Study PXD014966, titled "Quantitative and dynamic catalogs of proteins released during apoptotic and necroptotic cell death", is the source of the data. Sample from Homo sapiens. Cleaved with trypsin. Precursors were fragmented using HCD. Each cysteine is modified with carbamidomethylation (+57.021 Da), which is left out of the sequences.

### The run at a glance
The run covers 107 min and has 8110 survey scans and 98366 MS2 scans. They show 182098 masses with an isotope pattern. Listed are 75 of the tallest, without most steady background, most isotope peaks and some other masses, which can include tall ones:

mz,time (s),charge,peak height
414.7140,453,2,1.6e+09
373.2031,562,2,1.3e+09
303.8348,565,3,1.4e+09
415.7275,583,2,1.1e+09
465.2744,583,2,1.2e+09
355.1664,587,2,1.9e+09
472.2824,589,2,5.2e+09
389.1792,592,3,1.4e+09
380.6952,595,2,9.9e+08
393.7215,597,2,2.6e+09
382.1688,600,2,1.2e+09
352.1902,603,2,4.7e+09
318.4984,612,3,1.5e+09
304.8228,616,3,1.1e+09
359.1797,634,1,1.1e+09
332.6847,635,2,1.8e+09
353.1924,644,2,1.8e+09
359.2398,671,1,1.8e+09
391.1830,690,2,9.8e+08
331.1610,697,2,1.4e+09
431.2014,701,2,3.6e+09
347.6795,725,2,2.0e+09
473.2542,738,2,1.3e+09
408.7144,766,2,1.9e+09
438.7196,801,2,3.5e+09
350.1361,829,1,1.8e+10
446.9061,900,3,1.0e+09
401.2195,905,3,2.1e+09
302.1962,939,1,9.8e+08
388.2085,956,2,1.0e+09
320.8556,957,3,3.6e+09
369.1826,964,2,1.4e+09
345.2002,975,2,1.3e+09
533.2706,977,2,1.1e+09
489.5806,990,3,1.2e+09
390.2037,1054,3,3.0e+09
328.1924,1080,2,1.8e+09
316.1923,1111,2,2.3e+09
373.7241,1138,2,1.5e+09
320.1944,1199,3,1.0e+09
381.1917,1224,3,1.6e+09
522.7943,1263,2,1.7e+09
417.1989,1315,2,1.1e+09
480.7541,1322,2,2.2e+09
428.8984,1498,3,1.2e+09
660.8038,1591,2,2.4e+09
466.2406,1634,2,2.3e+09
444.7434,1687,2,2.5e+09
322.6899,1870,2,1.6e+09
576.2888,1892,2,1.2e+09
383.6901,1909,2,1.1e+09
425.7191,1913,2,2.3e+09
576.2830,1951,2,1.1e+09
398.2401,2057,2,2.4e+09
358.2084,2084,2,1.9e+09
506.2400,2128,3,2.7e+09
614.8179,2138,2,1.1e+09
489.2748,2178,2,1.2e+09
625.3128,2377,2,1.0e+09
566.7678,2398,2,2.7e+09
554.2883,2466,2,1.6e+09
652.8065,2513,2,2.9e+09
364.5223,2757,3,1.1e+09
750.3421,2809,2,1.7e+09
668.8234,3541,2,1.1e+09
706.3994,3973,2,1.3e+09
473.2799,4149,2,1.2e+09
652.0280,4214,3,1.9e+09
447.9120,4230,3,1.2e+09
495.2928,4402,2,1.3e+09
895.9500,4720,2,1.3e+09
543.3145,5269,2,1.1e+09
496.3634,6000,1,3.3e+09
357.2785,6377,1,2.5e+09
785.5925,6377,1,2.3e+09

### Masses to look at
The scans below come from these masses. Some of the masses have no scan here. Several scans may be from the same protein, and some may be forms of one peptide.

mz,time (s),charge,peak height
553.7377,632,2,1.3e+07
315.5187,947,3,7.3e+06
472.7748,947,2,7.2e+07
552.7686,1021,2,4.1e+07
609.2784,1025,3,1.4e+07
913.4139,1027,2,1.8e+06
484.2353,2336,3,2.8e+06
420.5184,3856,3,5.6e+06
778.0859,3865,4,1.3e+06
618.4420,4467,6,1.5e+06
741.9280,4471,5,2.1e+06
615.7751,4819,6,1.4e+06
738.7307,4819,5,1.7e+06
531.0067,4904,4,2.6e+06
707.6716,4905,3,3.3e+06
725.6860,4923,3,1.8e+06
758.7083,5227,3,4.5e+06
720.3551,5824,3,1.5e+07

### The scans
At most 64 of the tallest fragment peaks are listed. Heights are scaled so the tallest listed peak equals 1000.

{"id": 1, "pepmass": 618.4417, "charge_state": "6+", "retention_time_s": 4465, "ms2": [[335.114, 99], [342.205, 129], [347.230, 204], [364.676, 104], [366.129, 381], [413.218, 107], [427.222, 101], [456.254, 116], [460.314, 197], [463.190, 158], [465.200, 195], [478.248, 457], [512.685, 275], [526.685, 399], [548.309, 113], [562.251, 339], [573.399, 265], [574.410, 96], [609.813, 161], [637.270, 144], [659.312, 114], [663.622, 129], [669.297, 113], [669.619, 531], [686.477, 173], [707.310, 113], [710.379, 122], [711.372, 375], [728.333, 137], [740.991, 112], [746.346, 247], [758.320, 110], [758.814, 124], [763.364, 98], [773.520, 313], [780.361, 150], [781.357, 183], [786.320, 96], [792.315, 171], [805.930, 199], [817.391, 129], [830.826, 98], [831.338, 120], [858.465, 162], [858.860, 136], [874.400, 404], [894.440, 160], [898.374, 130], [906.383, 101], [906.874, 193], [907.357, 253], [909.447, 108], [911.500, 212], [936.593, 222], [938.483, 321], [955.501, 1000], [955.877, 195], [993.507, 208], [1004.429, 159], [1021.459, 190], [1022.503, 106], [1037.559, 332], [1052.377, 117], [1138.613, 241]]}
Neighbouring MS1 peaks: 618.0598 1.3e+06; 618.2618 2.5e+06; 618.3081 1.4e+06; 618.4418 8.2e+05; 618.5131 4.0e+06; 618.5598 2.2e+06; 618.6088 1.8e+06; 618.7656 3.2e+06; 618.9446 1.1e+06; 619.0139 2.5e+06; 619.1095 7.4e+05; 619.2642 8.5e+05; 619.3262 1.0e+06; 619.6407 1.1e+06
Proposed sequence: VLTAM[+15.9949]NQTWHPEHFFCSHCGEVFGAEGFHEK
Reliability: 0.60
Other possibilities: another sequence or form, probability 0.40
Protein: Leupaxin (LPXN, O60711), if the peptide is right
Assignments: 413.218 = y3+ +HEK; 746.346 = y6+ +EGF; 817.391 = y7+ +A; 874.400 = y8+ +G; 1021.459 = y9+ +F; 781.357 = b13++; 728.333 = y6-H2O+; 364.676 = y6-H2O++; 1004.429 = y9-NH3+; 710.379 = b7-CH4SO+

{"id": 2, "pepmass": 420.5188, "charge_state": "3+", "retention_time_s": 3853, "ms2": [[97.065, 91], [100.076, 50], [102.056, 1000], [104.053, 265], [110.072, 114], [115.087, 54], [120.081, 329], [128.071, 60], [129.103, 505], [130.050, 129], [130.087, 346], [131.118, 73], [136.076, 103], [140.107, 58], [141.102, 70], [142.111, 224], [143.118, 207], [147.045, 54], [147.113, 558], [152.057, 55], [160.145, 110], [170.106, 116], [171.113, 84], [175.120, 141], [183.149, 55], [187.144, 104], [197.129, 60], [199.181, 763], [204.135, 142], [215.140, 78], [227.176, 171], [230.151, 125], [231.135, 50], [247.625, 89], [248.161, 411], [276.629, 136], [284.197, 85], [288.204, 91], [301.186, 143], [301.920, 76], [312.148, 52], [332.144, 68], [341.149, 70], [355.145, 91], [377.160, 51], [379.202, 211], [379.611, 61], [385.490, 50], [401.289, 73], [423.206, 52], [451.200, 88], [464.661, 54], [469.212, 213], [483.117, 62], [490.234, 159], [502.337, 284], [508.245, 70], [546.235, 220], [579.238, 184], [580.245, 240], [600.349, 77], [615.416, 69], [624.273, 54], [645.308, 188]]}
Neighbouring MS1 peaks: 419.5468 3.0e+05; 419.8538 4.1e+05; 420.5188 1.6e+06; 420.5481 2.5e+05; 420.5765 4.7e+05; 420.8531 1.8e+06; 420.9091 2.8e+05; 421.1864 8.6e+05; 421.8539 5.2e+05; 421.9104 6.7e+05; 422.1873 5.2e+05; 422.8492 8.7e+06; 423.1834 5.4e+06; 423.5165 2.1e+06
Proposed sequence: QYMKEEEM[+15.9949]R
Reliability: 0.35
Other possibilities: another sequence or form, probability 0.65
Protein: Centrosome-associated protein 350 (CEP350, Q5VT06), if the peptide is right
Assignments: 175.120 = y1+ +R; 451.200 = y3+ +EM[+15.9949]; 580.245 = y4+ +E; 355.145 = y5++ +E; 332.144 = b5-NH3++; 102.056 = immonium E; 104.053 = immonium M; 136.076 = immonium Y
Likely co-fragmented peptide: MREEVITLIR (3+), giving 288.204 = y2+; 401.289 = y3+; 502.337 = y4+; 546.235 = b4+; 615.416 = y5+

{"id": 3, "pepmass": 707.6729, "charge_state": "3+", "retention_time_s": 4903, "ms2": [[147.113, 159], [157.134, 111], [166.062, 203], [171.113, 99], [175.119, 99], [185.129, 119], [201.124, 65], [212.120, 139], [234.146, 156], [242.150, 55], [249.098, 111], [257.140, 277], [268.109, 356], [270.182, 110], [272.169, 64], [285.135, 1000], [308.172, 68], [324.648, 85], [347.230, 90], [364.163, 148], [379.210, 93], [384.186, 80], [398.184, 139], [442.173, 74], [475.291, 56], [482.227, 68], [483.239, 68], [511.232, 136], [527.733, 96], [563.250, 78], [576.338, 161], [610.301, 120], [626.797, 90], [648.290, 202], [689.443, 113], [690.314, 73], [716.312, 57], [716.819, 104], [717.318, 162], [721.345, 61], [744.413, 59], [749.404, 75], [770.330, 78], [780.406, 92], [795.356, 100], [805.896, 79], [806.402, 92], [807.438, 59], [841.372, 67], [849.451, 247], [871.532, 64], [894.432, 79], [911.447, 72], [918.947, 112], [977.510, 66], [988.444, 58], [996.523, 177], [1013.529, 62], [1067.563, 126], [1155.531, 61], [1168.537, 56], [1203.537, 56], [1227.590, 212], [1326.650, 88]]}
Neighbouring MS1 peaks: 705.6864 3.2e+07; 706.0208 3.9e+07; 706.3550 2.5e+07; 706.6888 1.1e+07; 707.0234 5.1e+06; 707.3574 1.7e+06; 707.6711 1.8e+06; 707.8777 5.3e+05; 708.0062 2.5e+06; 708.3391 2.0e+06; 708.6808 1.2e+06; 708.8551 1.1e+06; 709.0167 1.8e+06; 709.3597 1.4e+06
Proposed sequence: FHPEHFVCAFCLTQLSK
Reliability: 0.99
Protein: Leupaxin (LPXN, O60711)
Assignments: 147.113 = y1+ +K; 234.146 = y2+ +S; 347.230 = y3+ +L; 475.291 = y4+ +Q; 576.338 = y5+ +T; 849.451 = y7+ +CL; 996.523 = y8+ +F; 1067.563 = y9+ +A; 1227.590 = y10+ +C; 1326.650 = y11+ +V; 805.896 = y13++ +HF; 918.947 = y15++ +PE; 285.135 = b2+ +FH; 511.232 = b4+ +PE; 648.290 = b5+ +H; 324.648 = b5++; 795.356 = b6+ +F; 398.184 = b6++; 894.432 = b7+ +V; 527.733 = b8++ +C; 563.250 = b9++ +A; 257.140 = a2+; 483.239 = a4+; 201.124 = LS internal; 242.150 = QL internal; 364.163 = HPE internal; 610.301 = PEHFV internal; 770.330 = PEHFVC internal; 806.402 = y13++ iso1

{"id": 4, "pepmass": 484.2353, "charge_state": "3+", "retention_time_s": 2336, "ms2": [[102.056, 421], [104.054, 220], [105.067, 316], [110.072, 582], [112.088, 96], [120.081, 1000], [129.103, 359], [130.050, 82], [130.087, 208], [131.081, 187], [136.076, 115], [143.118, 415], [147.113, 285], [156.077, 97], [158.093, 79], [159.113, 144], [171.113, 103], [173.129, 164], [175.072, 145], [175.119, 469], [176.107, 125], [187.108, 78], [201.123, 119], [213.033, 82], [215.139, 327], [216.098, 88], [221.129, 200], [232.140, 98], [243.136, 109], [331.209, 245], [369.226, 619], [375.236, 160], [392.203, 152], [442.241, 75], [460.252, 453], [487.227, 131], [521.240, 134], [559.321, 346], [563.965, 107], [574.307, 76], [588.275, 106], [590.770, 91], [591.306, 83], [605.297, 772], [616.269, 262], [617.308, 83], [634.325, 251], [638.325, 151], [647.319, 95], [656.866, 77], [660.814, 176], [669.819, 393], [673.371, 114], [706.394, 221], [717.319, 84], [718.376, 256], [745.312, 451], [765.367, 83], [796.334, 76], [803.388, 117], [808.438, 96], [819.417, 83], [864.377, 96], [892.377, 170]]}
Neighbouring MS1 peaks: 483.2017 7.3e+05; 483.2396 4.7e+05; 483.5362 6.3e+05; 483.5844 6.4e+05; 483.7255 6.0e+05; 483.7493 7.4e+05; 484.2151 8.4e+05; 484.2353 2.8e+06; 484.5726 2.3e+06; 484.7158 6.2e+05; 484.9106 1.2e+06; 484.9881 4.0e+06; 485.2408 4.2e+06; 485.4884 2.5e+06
Proposed sequence: RSENEEFVEVGR
Reliability: 0.99
Protein: cAMP-dependent protein kinase type I-alpha regulatory subunit (PRKAR1A, P10644)
Assignments: 175.119 = y1+ +R; 232.140 = y2+ +G; 331.209 = y3+ +V; 460.252 = y4+ +E; 559.321 = y5+ +V; 706.394 = y6+ +F; 487.227 = b4+; 616.269 = b5+ +E; 745.312 = b6+ +E; 892.377 = b7+ +F; 158.093 = y1-NH3+; 442.241 = y4-H2O+; 588.275 = a5+; 717.319 = a6+; 102.056 = immonium E; 112.088 = immonium R-NH3; 120.081 = immonium F

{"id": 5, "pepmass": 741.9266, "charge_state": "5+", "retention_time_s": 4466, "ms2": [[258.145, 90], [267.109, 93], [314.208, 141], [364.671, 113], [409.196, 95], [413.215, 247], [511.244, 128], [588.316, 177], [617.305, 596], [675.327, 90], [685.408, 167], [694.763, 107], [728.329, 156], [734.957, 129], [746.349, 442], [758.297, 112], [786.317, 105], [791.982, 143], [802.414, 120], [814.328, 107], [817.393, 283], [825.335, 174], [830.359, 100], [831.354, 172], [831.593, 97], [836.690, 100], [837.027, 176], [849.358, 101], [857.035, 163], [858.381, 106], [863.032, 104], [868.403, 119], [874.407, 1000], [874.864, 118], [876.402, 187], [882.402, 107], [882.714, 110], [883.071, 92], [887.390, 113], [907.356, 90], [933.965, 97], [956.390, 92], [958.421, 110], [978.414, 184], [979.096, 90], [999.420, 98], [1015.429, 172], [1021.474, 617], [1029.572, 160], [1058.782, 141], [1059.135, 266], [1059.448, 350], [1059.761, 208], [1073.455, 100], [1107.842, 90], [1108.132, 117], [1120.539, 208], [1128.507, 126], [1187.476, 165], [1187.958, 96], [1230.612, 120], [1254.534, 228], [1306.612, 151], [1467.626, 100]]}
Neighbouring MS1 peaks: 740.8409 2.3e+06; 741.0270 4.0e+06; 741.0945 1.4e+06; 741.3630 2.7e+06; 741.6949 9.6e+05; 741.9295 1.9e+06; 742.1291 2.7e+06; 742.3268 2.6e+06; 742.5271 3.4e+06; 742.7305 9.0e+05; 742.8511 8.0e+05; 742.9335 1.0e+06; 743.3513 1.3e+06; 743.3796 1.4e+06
Proposed sequence: VLTAM[+15.9949]NQTWHPEHFFCSHCGEVFGAEGFHEK
Reliability: 0.90
Protein: Leupaxin (LPXN, O60711)
Assignments: 413.215 = y3+ +HEK; 617.305 = y5+ +GF; 746.349 = y6+ +E; 817.393 = y7+ +A; 409.196 = y7++; 874.407 = y8+ +G; 1021.474 = y9+ +F; 511.244 = y9++; 1120.539 = y10+ +V; 1306.612 = y12+ +GE; 999.420 = y17++; 1254.534 = y21++; 836.690 = y21+++; 1058.782 = y26+++; 314.208 = b3+ +VLT; 258.145 = y2-H2O+; 364.671 = y6-H2O++; 267.109 = EH internal; 837.027 = y21+++ iso1

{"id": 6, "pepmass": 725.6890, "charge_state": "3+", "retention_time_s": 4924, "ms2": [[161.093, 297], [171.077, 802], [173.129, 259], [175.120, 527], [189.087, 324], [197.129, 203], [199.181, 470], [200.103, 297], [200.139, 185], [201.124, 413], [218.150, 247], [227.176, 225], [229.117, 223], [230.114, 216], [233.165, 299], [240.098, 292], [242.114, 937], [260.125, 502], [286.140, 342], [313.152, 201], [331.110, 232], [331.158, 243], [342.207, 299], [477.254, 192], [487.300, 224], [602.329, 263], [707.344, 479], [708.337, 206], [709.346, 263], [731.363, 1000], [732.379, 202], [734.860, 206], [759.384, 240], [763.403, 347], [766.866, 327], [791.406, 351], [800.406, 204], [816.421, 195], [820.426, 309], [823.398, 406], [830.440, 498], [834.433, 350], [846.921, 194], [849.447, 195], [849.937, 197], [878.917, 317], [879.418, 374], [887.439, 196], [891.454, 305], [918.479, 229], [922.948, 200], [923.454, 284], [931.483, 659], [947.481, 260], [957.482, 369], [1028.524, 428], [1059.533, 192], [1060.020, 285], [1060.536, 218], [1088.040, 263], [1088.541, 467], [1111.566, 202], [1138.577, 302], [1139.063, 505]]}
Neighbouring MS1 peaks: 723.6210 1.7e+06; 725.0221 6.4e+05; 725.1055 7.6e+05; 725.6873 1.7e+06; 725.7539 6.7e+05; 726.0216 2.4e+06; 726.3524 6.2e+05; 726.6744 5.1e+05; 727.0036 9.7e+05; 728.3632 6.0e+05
Proposed sequence: TSAAAQLDELM[+15.9949]AHLTEMQAK
Reliability: 0.99
Protein: Leupaxin (LPXN, O60711)
Assignments: 218.150 = y2+ +AK; 477.254 = y4+ +MQ; 707.344 = y6+ +TE; 820.426 = y7+ +L; 957.482 = y8+ +H; 1028.524 = y9+ +A; 709.346 = y12++ +ELM[+15.9949]; 766.866 = y13++ +D; 823.398 = y14++ +L; 887.439 = y15++ +Q; 922.948 = y16++ +A; 189.087 = b2+ +TS; 260.125 = b3+ +A; 331.158 = b4+ +A; 734.860 = b14++; 200.139 = y2-H2O+; 201.124 = y2-NH3+; 1111.566 = y10-CH4SO+; 791.406 = y14-CH4SO++; 878.917 = y15-NH3++; 171.077 = b2-H2O+; 242.114 = b3-H2O+; 313.152 = b4-H2O+; 161.093 = a2+; 230.114 = SAA internal; 879.418 = y15-NH3++ iso1; 923.454 = y16++ iso1
Likely co-fragmented peptide: WNTDNTLGTEITVEDQLAR (3+), giving 175.120 = y1+; 487.300 = y4+; 602.329 = y5+; 830.440 = y7+; 931.483 = y8+

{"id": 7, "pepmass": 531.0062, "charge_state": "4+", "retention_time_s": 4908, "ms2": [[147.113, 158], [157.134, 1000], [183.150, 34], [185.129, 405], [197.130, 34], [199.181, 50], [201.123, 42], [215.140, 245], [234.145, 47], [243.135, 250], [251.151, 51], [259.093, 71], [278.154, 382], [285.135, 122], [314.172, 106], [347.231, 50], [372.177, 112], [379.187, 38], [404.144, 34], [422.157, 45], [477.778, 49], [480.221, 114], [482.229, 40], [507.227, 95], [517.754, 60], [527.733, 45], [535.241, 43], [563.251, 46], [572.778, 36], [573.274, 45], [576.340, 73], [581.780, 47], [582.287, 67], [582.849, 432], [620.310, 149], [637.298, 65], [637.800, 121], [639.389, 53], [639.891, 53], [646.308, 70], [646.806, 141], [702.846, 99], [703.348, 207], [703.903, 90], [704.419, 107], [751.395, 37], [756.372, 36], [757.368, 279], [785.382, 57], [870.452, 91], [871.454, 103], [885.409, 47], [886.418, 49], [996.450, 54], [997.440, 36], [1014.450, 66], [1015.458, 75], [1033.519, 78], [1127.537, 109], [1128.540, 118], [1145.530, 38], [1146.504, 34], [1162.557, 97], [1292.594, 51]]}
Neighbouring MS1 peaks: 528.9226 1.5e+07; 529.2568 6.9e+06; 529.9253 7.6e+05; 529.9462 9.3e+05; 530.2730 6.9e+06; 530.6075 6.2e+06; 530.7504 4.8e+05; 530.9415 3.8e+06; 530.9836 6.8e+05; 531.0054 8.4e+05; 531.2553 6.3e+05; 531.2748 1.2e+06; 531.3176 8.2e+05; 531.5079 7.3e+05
Same neutral mass as scan 3, in a different charge state and at about the same time. Recurring here: that scan's b2+, b8++, b9++, y1+, y2+, y3+ and y5+.
Proposed sequence: FHPEHFVCAFCLTQLSK
Reliability: 0.90
Protein: Leupaxin (LPXN, O60711)
Assignments: 147.113 = y1+ +K; 234.145 = y2+ +S; 347.231 = y3+ +L; 576.340 = y5+ +TQ; 285.135 = b2+ +FH; 527.733 = b8++; 563.251 = b9++ +A
Likely co-fragmented peptide: AIIEEYLHLNDMK (3+), giving 185.129 = b2+; 278.154 = y2+; 507.227 = y4+; 620.310 = y5+; 757.368 = y6+; 870.452 = y7+; 1033.519 = y8+; 1162.557 = y9+

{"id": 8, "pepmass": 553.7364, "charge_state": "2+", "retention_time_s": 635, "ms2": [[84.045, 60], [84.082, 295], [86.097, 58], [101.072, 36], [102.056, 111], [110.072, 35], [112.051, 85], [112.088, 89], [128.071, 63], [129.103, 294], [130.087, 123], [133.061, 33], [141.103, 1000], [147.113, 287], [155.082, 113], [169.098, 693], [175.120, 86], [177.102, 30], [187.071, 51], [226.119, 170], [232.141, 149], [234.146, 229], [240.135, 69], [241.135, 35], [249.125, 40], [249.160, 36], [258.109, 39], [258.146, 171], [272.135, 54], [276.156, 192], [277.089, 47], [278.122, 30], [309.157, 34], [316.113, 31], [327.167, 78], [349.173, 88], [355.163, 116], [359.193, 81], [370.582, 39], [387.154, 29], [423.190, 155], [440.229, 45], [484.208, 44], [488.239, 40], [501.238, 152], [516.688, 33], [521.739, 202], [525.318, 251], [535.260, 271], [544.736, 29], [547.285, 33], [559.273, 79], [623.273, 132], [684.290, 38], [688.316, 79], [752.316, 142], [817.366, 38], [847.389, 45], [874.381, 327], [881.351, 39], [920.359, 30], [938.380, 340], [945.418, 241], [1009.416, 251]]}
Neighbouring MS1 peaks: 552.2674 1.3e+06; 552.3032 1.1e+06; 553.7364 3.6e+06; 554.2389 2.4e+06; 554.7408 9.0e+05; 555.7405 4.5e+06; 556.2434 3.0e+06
Proposed sequence: PAGEEAEM[+15.9949]EK
Reliability: 0.99
Protein: CapZ-interacting protein (RCSD1, Q6JBY9)
Assignments: 147.113 = y1+ +K; 276.156 = y2+ +E; 423.190 = y3+ +M[+15.9949]; 623.273 = y5+ +AE; 752.316 = y6+ +E; 881.351 = y7+ +E; 938.380 = y8+ +G; 1009.416 = y9+ +A; 169.098 = b2+ +PA; 226.119 = b3+ +G; 355.163 = b4+ +E; 484.208 = b5+ +E; 684.290 = b7+ +AE; 129.103 = y1-H2O+; 130.087 = y1-NH3+; 258.146 = y2-H2O+; 359.193 = y3-CH4SO+; 488.239 = y4-CH4SO+; 559.273 = y5-CH4SO+; 688.316 = y6-CH4SO+; 874.381 = y8-CH4SO+; 945.418 = y9-CH4SO+; 141.103 = a2+; 327.167 = a4+; 521.739 = p-CH4SO++; 544.736 = p-H2O++; 187.071 = GE internal; 258.109 = AGE internal; 277.089 = EM[+15.9949] internal; 316.113 = GEE internal; 387.154 = AGEE internal; 84.045 = immonium E-H2O; 84.082 = immonium K-NH3; 102.056 = immonium E

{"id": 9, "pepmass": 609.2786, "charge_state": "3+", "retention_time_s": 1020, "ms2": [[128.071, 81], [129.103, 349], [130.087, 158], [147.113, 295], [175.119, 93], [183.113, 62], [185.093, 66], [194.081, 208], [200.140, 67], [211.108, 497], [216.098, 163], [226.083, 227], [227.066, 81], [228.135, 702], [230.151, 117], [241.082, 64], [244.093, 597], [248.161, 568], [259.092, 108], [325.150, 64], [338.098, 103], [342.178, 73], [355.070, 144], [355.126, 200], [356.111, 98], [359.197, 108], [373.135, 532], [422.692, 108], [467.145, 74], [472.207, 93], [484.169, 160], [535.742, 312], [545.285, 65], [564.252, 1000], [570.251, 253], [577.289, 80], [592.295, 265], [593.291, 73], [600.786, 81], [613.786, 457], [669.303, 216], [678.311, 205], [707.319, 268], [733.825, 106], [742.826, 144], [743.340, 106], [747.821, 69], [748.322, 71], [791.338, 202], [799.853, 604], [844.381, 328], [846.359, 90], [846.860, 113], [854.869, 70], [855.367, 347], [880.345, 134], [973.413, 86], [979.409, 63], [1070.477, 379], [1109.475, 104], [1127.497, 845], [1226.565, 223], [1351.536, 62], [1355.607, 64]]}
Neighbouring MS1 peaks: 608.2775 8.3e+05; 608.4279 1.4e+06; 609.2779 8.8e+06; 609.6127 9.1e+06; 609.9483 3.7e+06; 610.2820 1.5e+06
Proposed sequence: VQNEEVGPEHDSQETK
Reliability: 0.99
Protein: CapZ-interacting protein (RCSD1, Q6JBY9)
Assignments: 147.113 = y1+ +K; 248.161 = y2+ +T; 592.295 = y5+ +SQE; 707.319 = y6+ +D; 844.381 = y7+ +H; 422.692 = y7++; 1070.477 = y9+ +PE; 535.742 = y9++; 1127.497 = y10+ +G; 564.252 = y10++; 1226.565 = y11+ +V; 613.786 = y11++; 1355.607 = y12+ +E; 678.311 = y12++; 742.826 = y13++ +E; 799.853 = y14++ +N; 228.135 = b2+ +VQ; 342.178 = b3+ +N; 129.103 = y1-H2O+; 130.087 = y1-NH3+; 230.151 = y2-H2O+; 359.197 = y3-H2O+; 669.303 = y12-H2O++; 733.825 = y13-H2O++; 791.338 = y14-NH3++; 854.869 = y15-H2O++; 855.367 = y15-NH3++; 211.108 = b2-NH3+; 325.150 = b3-NH3+; 200.140 = a2+; 216.098 = SQ internal; 226.083 = NE-H2O internal; 241.082 = EE-H2O internal; 244.093 = NE internal; 259.092 = EE internal; 355.126 = NEE-H2O internal; 373.135 = NEE internal; 472.207 = NEEV internal

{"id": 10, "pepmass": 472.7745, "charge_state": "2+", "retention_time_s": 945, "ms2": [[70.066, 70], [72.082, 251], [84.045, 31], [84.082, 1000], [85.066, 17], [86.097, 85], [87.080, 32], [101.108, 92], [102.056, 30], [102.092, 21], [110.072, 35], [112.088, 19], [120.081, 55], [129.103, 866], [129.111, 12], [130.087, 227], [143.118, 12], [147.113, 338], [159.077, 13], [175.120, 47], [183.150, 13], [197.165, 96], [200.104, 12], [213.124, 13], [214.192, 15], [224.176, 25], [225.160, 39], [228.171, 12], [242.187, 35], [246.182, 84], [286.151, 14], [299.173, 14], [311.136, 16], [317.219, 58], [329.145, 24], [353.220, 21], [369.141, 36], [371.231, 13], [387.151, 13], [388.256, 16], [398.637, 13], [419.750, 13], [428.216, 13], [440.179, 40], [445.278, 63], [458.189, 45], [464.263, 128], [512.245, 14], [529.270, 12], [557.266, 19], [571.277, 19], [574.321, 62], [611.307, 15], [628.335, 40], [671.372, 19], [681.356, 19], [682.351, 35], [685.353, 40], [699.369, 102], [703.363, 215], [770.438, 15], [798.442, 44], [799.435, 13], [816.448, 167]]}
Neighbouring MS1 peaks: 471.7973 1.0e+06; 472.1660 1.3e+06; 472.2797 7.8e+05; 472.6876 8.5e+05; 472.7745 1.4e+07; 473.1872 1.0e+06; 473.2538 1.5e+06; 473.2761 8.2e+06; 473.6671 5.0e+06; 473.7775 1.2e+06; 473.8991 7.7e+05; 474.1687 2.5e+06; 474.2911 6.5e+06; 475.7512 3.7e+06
Proposed sequence: KLEEGAAVK
Reliability: 0.99
Protein: CapZ-interacting protein (RCSD1, Q6JBY9)
Assignments: 147.113 = y1+ +K; 246.182 = y2+ +V; 317.219 = y3+ +A; 388.256 = y4+ +A; 445.278 = y5+ +G; 574.321 = y6+ +E; 703.363 = y7+ +E; 816.448 = y8+ +L; 242.187 = b2+ +KL; 371.231 = b3+ +E; 628.335 = b6+ +EGA; 699.369 = b7+ +A; 798.442 = b8+ +V; 129.103 = y1-H2O+; 130.087 = y1-NH3+; 228.171 = y2-H2O+; 685.353 = y7-H2O+; 224.176 = b2-H2O+; 225.160 = b2-NH3+; 353.220 = b3-H2O+; 611.307 = b6-NH3+; 681.356 = b7-H2O+; 101.108 = a1+; 214.192 = a2+; 671.372 = a7+; 770.438 = a8+; 464.263 = p-NH3++; 200.104 = GAA internal; 299.173 = GAAV internal; 329.145 = EGAA internal; 387.151 = EEGA internal; 72.082 = immonium V; 84.045 = immonium E-H2O; 84.082 = immonium K-NH3; 86.097 = immonium L/I; 102.056 = immonium E

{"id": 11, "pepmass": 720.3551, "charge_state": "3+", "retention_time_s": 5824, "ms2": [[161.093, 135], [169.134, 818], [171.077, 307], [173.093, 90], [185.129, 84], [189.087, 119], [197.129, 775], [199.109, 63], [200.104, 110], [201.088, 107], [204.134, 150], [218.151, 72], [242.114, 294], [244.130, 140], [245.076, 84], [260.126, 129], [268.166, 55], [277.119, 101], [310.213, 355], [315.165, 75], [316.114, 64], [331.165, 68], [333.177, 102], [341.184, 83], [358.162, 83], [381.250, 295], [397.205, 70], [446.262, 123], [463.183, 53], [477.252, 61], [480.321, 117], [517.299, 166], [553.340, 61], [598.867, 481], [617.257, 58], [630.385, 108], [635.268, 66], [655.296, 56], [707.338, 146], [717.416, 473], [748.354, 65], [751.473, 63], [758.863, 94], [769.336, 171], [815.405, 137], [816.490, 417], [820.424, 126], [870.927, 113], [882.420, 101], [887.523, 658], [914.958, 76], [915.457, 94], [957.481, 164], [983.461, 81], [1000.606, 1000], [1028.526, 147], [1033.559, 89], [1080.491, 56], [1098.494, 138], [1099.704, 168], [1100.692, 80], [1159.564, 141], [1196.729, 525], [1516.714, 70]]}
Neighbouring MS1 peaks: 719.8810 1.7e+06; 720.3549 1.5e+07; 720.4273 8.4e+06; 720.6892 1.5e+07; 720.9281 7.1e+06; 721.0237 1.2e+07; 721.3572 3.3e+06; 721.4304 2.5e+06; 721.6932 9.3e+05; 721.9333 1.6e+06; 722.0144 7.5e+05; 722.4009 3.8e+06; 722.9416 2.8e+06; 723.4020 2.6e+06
Relative to scan 6, the neutral mass is about 16.00 Da lighter. Shared peaks include scan 6's b3+, b4+, y2+, y4+, y6+, y7+, y8+ and y9+. Shifted by that mass, divided by the ion's charge: that scan's y13++ to 758.863, y14++ to 815.405, y16++ to 914.958.
Proposed sequence: TSAAAQLDELMAHLTEMQAK
Reliability: 0.99
Protein: Leupaxin (LPXN, O60711)
Assignments: 218.151 = y2+ +AK; 477.252 = y4+ +MQ; 707.338 = y6+ +TE; 820.424 = y7+ +L; 957.481 = y8+ +H; 1028.526 = y9+ +A; 1159.564 = y10+ +M; 1516.714 = y13+ +DEL; 758.863 = y13++; 815.405 = y14++ +L; 914.958 = y16++ +AQ; 189.087 = b2+ +TS; 260.126 = b3+ +A; 331.165 = b4+ +A; 870.927 = y15-NH3++; 171.077 = b2-H2O+; 242.114 = b3-H2O+; 983.461 = b10-NH3+; 161.093 = a2+; 358.162 = LDE internal; 915.457 = y16++ iso1
Likely co-fragmented peptide: TAFDEAIAELDTLNEESYK (3+), giving 173.093 = b2+; 635.268 = b6+; 655.296 = y5+; 748.354 = b7+; 769.336 = y6+; 882.420 = y7+; 1098.494 = y9+

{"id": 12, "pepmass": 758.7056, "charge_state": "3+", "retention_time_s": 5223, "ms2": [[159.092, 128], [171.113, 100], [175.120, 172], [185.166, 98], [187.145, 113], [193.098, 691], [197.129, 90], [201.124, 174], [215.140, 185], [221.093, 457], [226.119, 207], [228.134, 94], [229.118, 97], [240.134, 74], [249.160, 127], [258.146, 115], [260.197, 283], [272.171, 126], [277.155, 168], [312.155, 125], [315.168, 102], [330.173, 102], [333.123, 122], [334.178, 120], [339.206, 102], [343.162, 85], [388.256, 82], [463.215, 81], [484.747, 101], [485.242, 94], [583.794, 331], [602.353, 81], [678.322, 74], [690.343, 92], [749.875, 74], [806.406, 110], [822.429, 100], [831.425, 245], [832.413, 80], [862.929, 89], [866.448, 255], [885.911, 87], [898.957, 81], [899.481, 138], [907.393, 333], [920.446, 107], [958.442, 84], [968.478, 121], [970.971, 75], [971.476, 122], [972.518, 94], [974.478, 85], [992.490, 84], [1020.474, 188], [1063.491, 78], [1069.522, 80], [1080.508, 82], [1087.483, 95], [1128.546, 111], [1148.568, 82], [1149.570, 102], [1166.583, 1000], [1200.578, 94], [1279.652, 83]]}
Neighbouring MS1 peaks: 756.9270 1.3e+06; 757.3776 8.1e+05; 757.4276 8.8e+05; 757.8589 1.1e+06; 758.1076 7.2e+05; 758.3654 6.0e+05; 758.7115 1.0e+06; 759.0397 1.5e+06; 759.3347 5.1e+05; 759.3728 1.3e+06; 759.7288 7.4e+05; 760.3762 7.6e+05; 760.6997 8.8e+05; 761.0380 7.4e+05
Proposed sequence: GYLTDLNSMIPTHGGDINDIK
Reliability: 0.99
Protein: Pre-mRNA-processing factor 6 (PRPF6, O94906)
Assignments: 260.197 = y2+ +IK; 602.353 = y5+ +IND; 831.425 = y8+ +GGD; 968.478 = y9+ +H; 484.747 = y9++; 1069.522 = y10+ +T; 1166.583 = y11+ +P; 583.794 = y11++; 1279.652 = y12+ +I; 806.406 = y15++ +NSM; 862.929 = y16++ +L; 920.446 = y17++ +D; 970.971 = y18++ +T; 221.093 = b2+ +GY; 334.178 = b3+ +L; 1148.568 = y11-H2O+; 1149.570 = y11-NH3+; 193.098 = a2+; 187.145 = LT-CO internal; 197.129 = LT-H2O internal; 201.124 = DL-CO internal; 215.140 = LT internal; 228.134 = LN internal; 229.118 = DL internal; 249.160 = YL-CO internal; 277.155 = YL internal; 315.168 = LNS internal; 333.123 = NSM internal; 343.162 = DLN internal; 971.476 = y18++ iso1

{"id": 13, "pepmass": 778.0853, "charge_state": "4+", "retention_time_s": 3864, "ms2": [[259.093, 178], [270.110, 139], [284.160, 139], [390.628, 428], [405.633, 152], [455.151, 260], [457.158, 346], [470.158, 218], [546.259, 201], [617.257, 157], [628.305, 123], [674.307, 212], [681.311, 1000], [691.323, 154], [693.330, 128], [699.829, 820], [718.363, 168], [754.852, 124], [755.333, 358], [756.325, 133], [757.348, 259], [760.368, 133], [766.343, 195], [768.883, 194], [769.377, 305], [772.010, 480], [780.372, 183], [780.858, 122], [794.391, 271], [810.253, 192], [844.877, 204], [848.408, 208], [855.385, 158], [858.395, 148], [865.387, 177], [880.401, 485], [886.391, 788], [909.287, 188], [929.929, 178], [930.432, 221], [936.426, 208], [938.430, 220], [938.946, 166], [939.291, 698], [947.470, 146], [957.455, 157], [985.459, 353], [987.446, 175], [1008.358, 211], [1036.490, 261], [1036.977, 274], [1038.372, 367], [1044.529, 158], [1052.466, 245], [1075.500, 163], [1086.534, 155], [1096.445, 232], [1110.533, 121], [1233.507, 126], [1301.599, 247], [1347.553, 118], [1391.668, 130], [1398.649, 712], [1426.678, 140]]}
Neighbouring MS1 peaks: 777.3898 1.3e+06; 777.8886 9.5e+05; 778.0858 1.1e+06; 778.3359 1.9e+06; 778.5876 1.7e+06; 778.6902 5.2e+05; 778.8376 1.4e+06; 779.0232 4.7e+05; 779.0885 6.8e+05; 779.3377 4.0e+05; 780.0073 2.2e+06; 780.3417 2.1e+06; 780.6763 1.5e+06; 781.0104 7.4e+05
Proposed sequence: SRPSEAEEVPVSFDQPPEGSHLPCYNK + an iron(III) ion in place of three protons (+52.911 Da) (site open)
Reliability: 0.40
Other possibilities: another sequence or form, probability 0.60
Protein: CapZ-interacting protein (RCSD1, Q6JBY9), if the peptide is right
Assignments: 681.311 = y5+; 794.391 = y6+ +L; 1075.500 = y9+ +GSH; 1301.599 = y11+ +PE; 1398.649 = y12+ +P; 699.829 = y12++; 938.430 = y16++; 1036.490 = y18++ +PV; 691.323 = y18+++; 756.325 = y26++++; 628.305 = b6+; 810.253 = b7+ +E[+52.9115]; 405.633 = b7++; 939.291 = b8+ +E; 470.158 = b8++; 1038.372 = b9+ +V; 754.852 = y13-H2O++; 755.333 = y13-NH3++; 886.391 = y15-NH3++; 284.160 = PVS internal; 546.259 = PVSFD internal

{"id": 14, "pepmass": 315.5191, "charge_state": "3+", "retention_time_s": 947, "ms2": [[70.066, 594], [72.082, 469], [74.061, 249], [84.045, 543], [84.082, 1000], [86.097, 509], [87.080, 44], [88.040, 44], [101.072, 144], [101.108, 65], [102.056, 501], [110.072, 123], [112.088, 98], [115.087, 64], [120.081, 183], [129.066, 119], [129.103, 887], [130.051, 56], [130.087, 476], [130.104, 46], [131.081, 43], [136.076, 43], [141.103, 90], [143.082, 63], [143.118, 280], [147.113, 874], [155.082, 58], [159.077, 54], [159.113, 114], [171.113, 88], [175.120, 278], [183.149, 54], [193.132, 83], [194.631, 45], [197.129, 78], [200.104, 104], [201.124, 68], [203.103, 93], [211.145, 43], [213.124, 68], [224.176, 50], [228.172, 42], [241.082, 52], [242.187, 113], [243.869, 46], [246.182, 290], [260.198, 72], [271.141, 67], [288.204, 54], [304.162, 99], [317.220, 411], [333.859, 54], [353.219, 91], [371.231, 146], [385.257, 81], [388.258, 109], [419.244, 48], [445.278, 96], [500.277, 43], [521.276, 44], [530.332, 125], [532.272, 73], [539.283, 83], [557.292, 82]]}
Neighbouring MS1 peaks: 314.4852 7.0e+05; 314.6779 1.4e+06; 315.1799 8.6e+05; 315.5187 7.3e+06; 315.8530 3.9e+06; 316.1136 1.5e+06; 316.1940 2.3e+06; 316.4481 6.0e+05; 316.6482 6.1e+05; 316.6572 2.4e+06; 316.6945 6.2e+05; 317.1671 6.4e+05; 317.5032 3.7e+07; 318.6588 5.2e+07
The same neutral mass as scan 10, in a different charge state and at about the same time. The peaks in common include that scan's b2+, b3+, y1+, y2+, y3+, y4+ and y5+.
Proposed sequence: KLEEGAAVK
Reliability: 0.99
Protein: CapZ-interacting protein (RCSD1, Q6JBY9)
Assignments: 147.113 = y1+ +K; 74.061 = y1++; 246.182 = y2+ +V; 317.220 = y3+ +A; 159.113 = y3++; 388.258 = y4+ +A; 194.631 = y4++; 445.278 = y5+ +G; 242.187 = b2+ +KL; 371.231 = b3+ +E; 500.277 = b4+ +E; 557.292 = b5+ +G; 129.103 = y1-H2O+; 130.087 = y1-NH3+; 228.172 = y2-H2O+; 224.176 = b2-H2O+; 353.219 = b3-H2O+; 539.283 = b5-H2O+; 101.108 = a1+; 200.104 = GAA internal; 72.082 = immonium V; 84.045 = immonium E-H2O; 84.082 = immonium K-NH3; 86.097 = immonium L/I; 102.056 = immonium E; 130.104 = y1-H2O+ iso1

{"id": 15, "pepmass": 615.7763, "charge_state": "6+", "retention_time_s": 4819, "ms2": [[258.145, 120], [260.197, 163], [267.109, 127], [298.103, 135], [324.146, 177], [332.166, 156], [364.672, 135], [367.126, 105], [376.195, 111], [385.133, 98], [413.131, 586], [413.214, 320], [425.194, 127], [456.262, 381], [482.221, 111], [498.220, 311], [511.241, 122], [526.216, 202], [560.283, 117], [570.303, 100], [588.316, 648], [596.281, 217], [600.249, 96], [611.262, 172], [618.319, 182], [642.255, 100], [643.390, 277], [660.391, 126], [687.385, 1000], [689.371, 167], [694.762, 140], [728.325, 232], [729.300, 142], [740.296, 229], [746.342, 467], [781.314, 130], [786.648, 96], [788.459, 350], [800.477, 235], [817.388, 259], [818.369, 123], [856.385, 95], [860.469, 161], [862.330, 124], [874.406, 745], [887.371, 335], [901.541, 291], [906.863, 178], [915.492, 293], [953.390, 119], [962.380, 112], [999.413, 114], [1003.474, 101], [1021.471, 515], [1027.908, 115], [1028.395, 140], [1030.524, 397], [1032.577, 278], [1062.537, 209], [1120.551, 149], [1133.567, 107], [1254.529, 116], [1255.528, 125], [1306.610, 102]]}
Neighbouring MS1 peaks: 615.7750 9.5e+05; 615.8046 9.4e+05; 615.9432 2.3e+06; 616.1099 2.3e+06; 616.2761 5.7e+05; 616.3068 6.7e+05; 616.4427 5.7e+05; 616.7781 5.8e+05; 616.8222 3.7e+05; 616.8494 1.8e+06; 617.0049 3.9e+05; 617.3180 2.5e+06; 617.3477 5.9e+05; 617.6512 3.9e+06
Compared with scan 5, the neutral mass is about 15.98 Da lighter. Recurring here: scan 5's y7+, y8+, y9+, y9++, y10+, y12+, y17++ and y21++.
Proposed sequence: VLTAMNQTWHPEHFFCSHCGEVFGAEGFHEK
Reliability: 0.90
Protein: Leupaxin (LPXN, O60711)
Assignments: 413.214 = y3+ +HEK; 560.283 = y4+ +F; 746.342 = y6+ +EG; 817.388 = y7+ +A; 874.406 = y8+ +G; 1021.471 = y9+ +F; 511.241 = y9++; 1120.551 = y10+ +V; 1306.610 = y12+ +GE; 999.413 = y17++; 1254.529 = y21++; 258.145 = y2-H2O+; 728.325 = y6-H2O+; 364.672 = y6-H2O++; 856.385 = y8-H2O+; 1003.474 = y9-H2O+; 425.194 = TWH internal
Likely co-fragmented peptide: M[+15.9949]NQVEDEVFEEFCR (3+), giving 482.221 = y3+; 611.262 = y4+; 862.330 = b7+; 887.371 = y6+

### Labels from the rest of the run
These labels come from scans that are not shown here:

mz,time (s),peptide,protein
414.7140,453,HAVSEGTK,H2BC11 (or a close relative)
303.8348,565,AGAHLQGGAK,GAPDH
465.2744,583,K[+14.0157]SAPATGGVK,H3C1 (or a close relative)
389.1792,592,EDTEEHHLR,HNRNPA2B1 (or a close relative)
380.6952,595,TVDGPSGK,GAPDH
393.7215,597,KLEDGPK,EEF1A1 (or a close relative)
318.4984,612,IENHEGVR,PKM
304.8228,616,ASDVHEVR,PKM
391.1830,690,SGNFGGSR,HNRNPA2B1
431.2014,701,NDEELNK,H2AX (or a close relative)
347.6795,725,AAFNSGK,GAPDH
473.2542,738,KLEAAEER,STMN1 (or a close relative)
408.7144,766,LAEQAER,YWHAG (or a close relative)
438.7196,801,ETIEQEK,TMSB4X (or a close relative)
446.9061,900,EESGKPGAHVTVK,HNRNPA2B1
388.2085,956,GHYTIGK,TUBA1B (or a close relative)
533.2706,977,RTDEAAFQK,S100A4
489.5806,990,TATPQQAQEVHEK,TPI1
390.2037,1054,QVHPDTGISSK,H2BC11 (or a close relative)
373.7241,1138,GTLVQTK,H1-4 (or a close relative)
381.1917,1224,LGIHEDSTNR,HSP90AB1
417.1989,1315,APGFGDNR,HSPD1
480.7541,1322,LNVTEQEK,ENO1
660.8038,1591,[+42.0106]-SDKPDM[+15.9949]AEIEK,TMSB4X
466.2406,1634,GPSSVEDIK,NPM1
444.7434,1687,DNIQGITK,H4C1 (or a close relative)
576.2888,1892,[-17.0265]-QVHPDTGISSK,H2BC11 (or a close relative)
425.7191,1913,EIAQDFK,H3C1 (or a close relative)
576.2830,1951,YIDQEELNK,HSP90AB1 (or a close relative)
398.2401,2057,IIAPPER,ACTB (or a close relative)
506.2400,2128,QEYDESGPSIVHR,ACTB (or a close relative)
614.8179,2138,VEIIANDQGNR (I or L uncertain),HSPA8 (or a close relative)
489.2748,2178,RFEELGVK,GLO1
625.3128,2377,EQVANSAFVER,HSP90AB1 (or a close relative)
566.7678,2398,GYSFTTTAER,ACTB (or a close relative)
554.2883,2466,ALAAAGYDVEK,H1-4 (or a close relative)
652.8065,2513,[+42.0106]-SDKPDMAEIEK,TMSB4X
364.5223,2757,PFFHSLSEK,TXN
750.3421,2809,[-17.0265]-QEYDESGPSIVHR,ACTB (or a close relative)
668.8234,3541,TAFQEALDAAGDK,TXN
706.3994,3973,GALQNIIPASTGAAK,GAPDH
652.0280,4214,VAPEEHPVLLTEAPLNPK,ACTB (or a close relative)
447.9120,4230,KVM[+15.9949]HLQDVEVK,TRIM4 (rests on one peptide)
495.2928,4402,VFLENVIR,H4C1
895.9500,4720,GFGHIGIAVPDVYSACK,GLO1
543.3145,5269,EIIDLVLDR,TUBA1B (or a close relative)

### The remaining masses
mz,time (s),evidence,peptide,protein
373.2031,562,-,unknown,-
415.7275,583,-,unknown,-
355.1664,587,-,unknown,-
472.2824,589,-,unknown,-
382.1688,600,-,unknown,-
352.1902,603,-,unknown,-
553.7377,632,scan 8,PAGEEAEM[+15.9949]EK,RCSD1
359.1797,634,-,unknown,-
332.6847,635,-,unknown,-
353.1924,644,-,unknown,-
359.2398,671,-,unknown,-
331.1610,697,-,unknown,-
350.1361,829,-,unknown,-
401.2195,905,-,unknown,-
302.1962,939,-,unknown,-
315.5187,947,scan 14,KLEEGAAVK,RCSD1
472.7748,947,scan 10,KLEEGAAVK,RCSD1
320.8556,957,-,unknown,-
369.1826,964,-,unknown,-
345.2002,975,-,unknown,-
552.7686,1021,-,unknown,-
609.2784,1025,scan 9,VQNEEVGPEHDSQETK,RCSD1
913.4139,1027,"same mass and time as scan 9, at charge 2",VQNEEVGPEHDSQETK,RCSD1
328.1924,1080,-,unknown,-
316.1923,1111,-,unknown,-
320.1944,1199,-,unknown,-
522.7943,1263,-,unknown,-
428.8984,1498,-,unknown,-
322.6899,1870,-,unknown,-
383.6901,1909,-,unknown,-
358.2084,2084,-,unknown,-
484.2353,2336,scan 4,RSENEEFVEVGR,PRKAR1A
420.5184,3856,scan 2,QYMKEEEM[+15.9949]R (only a guess),"CEP350, if the peptide is right"
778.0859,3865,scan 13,"SRPSEAEEVPVSFDQPPEGSHLPCYNK plus an iron(III) ion in place of three protons (+52.911 Da), site not determined (only a guess)","RCSD1, if the peptide is right"
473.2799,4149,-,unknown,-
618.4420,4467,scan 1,VLTAM[+15.9949]NQTWHPEHFFCSHCGEVFGAEGFHEK (uncertain),"LPXN, if the peptide is right"
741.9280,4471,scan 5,VLTAM[+15.9949]NQTWHPEHFFCSHCGEVFGAEGFHEK,LPXN
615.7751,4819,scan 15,VLTAMNQTWHPEHFFCSHCGEVFGAEGFHEK,LPXN
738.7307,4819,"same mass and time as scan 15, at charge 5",VLTAMNQTWHPEHFFCSHCGEVFGAEGFHEK,LPXN
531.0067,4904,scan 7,FHPEHFVCAFCLTQLSK,LPXN
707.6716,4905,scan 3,FHPEHFVCAFCLTQLSK,LPXN
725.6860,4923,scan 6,TSAAAQLDELM[+15.9949]AHLTEMQAK,LPXN
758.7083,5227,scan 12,GYLTDLNSMIPTHGGDINDIK,PRPF6
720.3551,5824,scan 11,TSAAAQLDELMAHLTEMQAK,LPXN
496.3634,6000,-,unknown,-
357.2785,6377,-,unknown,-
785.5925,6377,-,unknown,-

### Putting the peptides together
- Scans 3, 5, 6, 7, 11 and 15: 3 peptides of Leupaxin (LPXN, O60711). These scans cover residues 87-106, 222-252 and 348-364 of its 386 residues. Scan 1 may belong here too.
- Scans 8, 9, 10 and 14: 3 peptides of CapZ-interacting protein (RCSD1, Q6JBY9). These scans cover residues 304-313 and 322-346 of its 416 residues. Scan 13 may belong here too.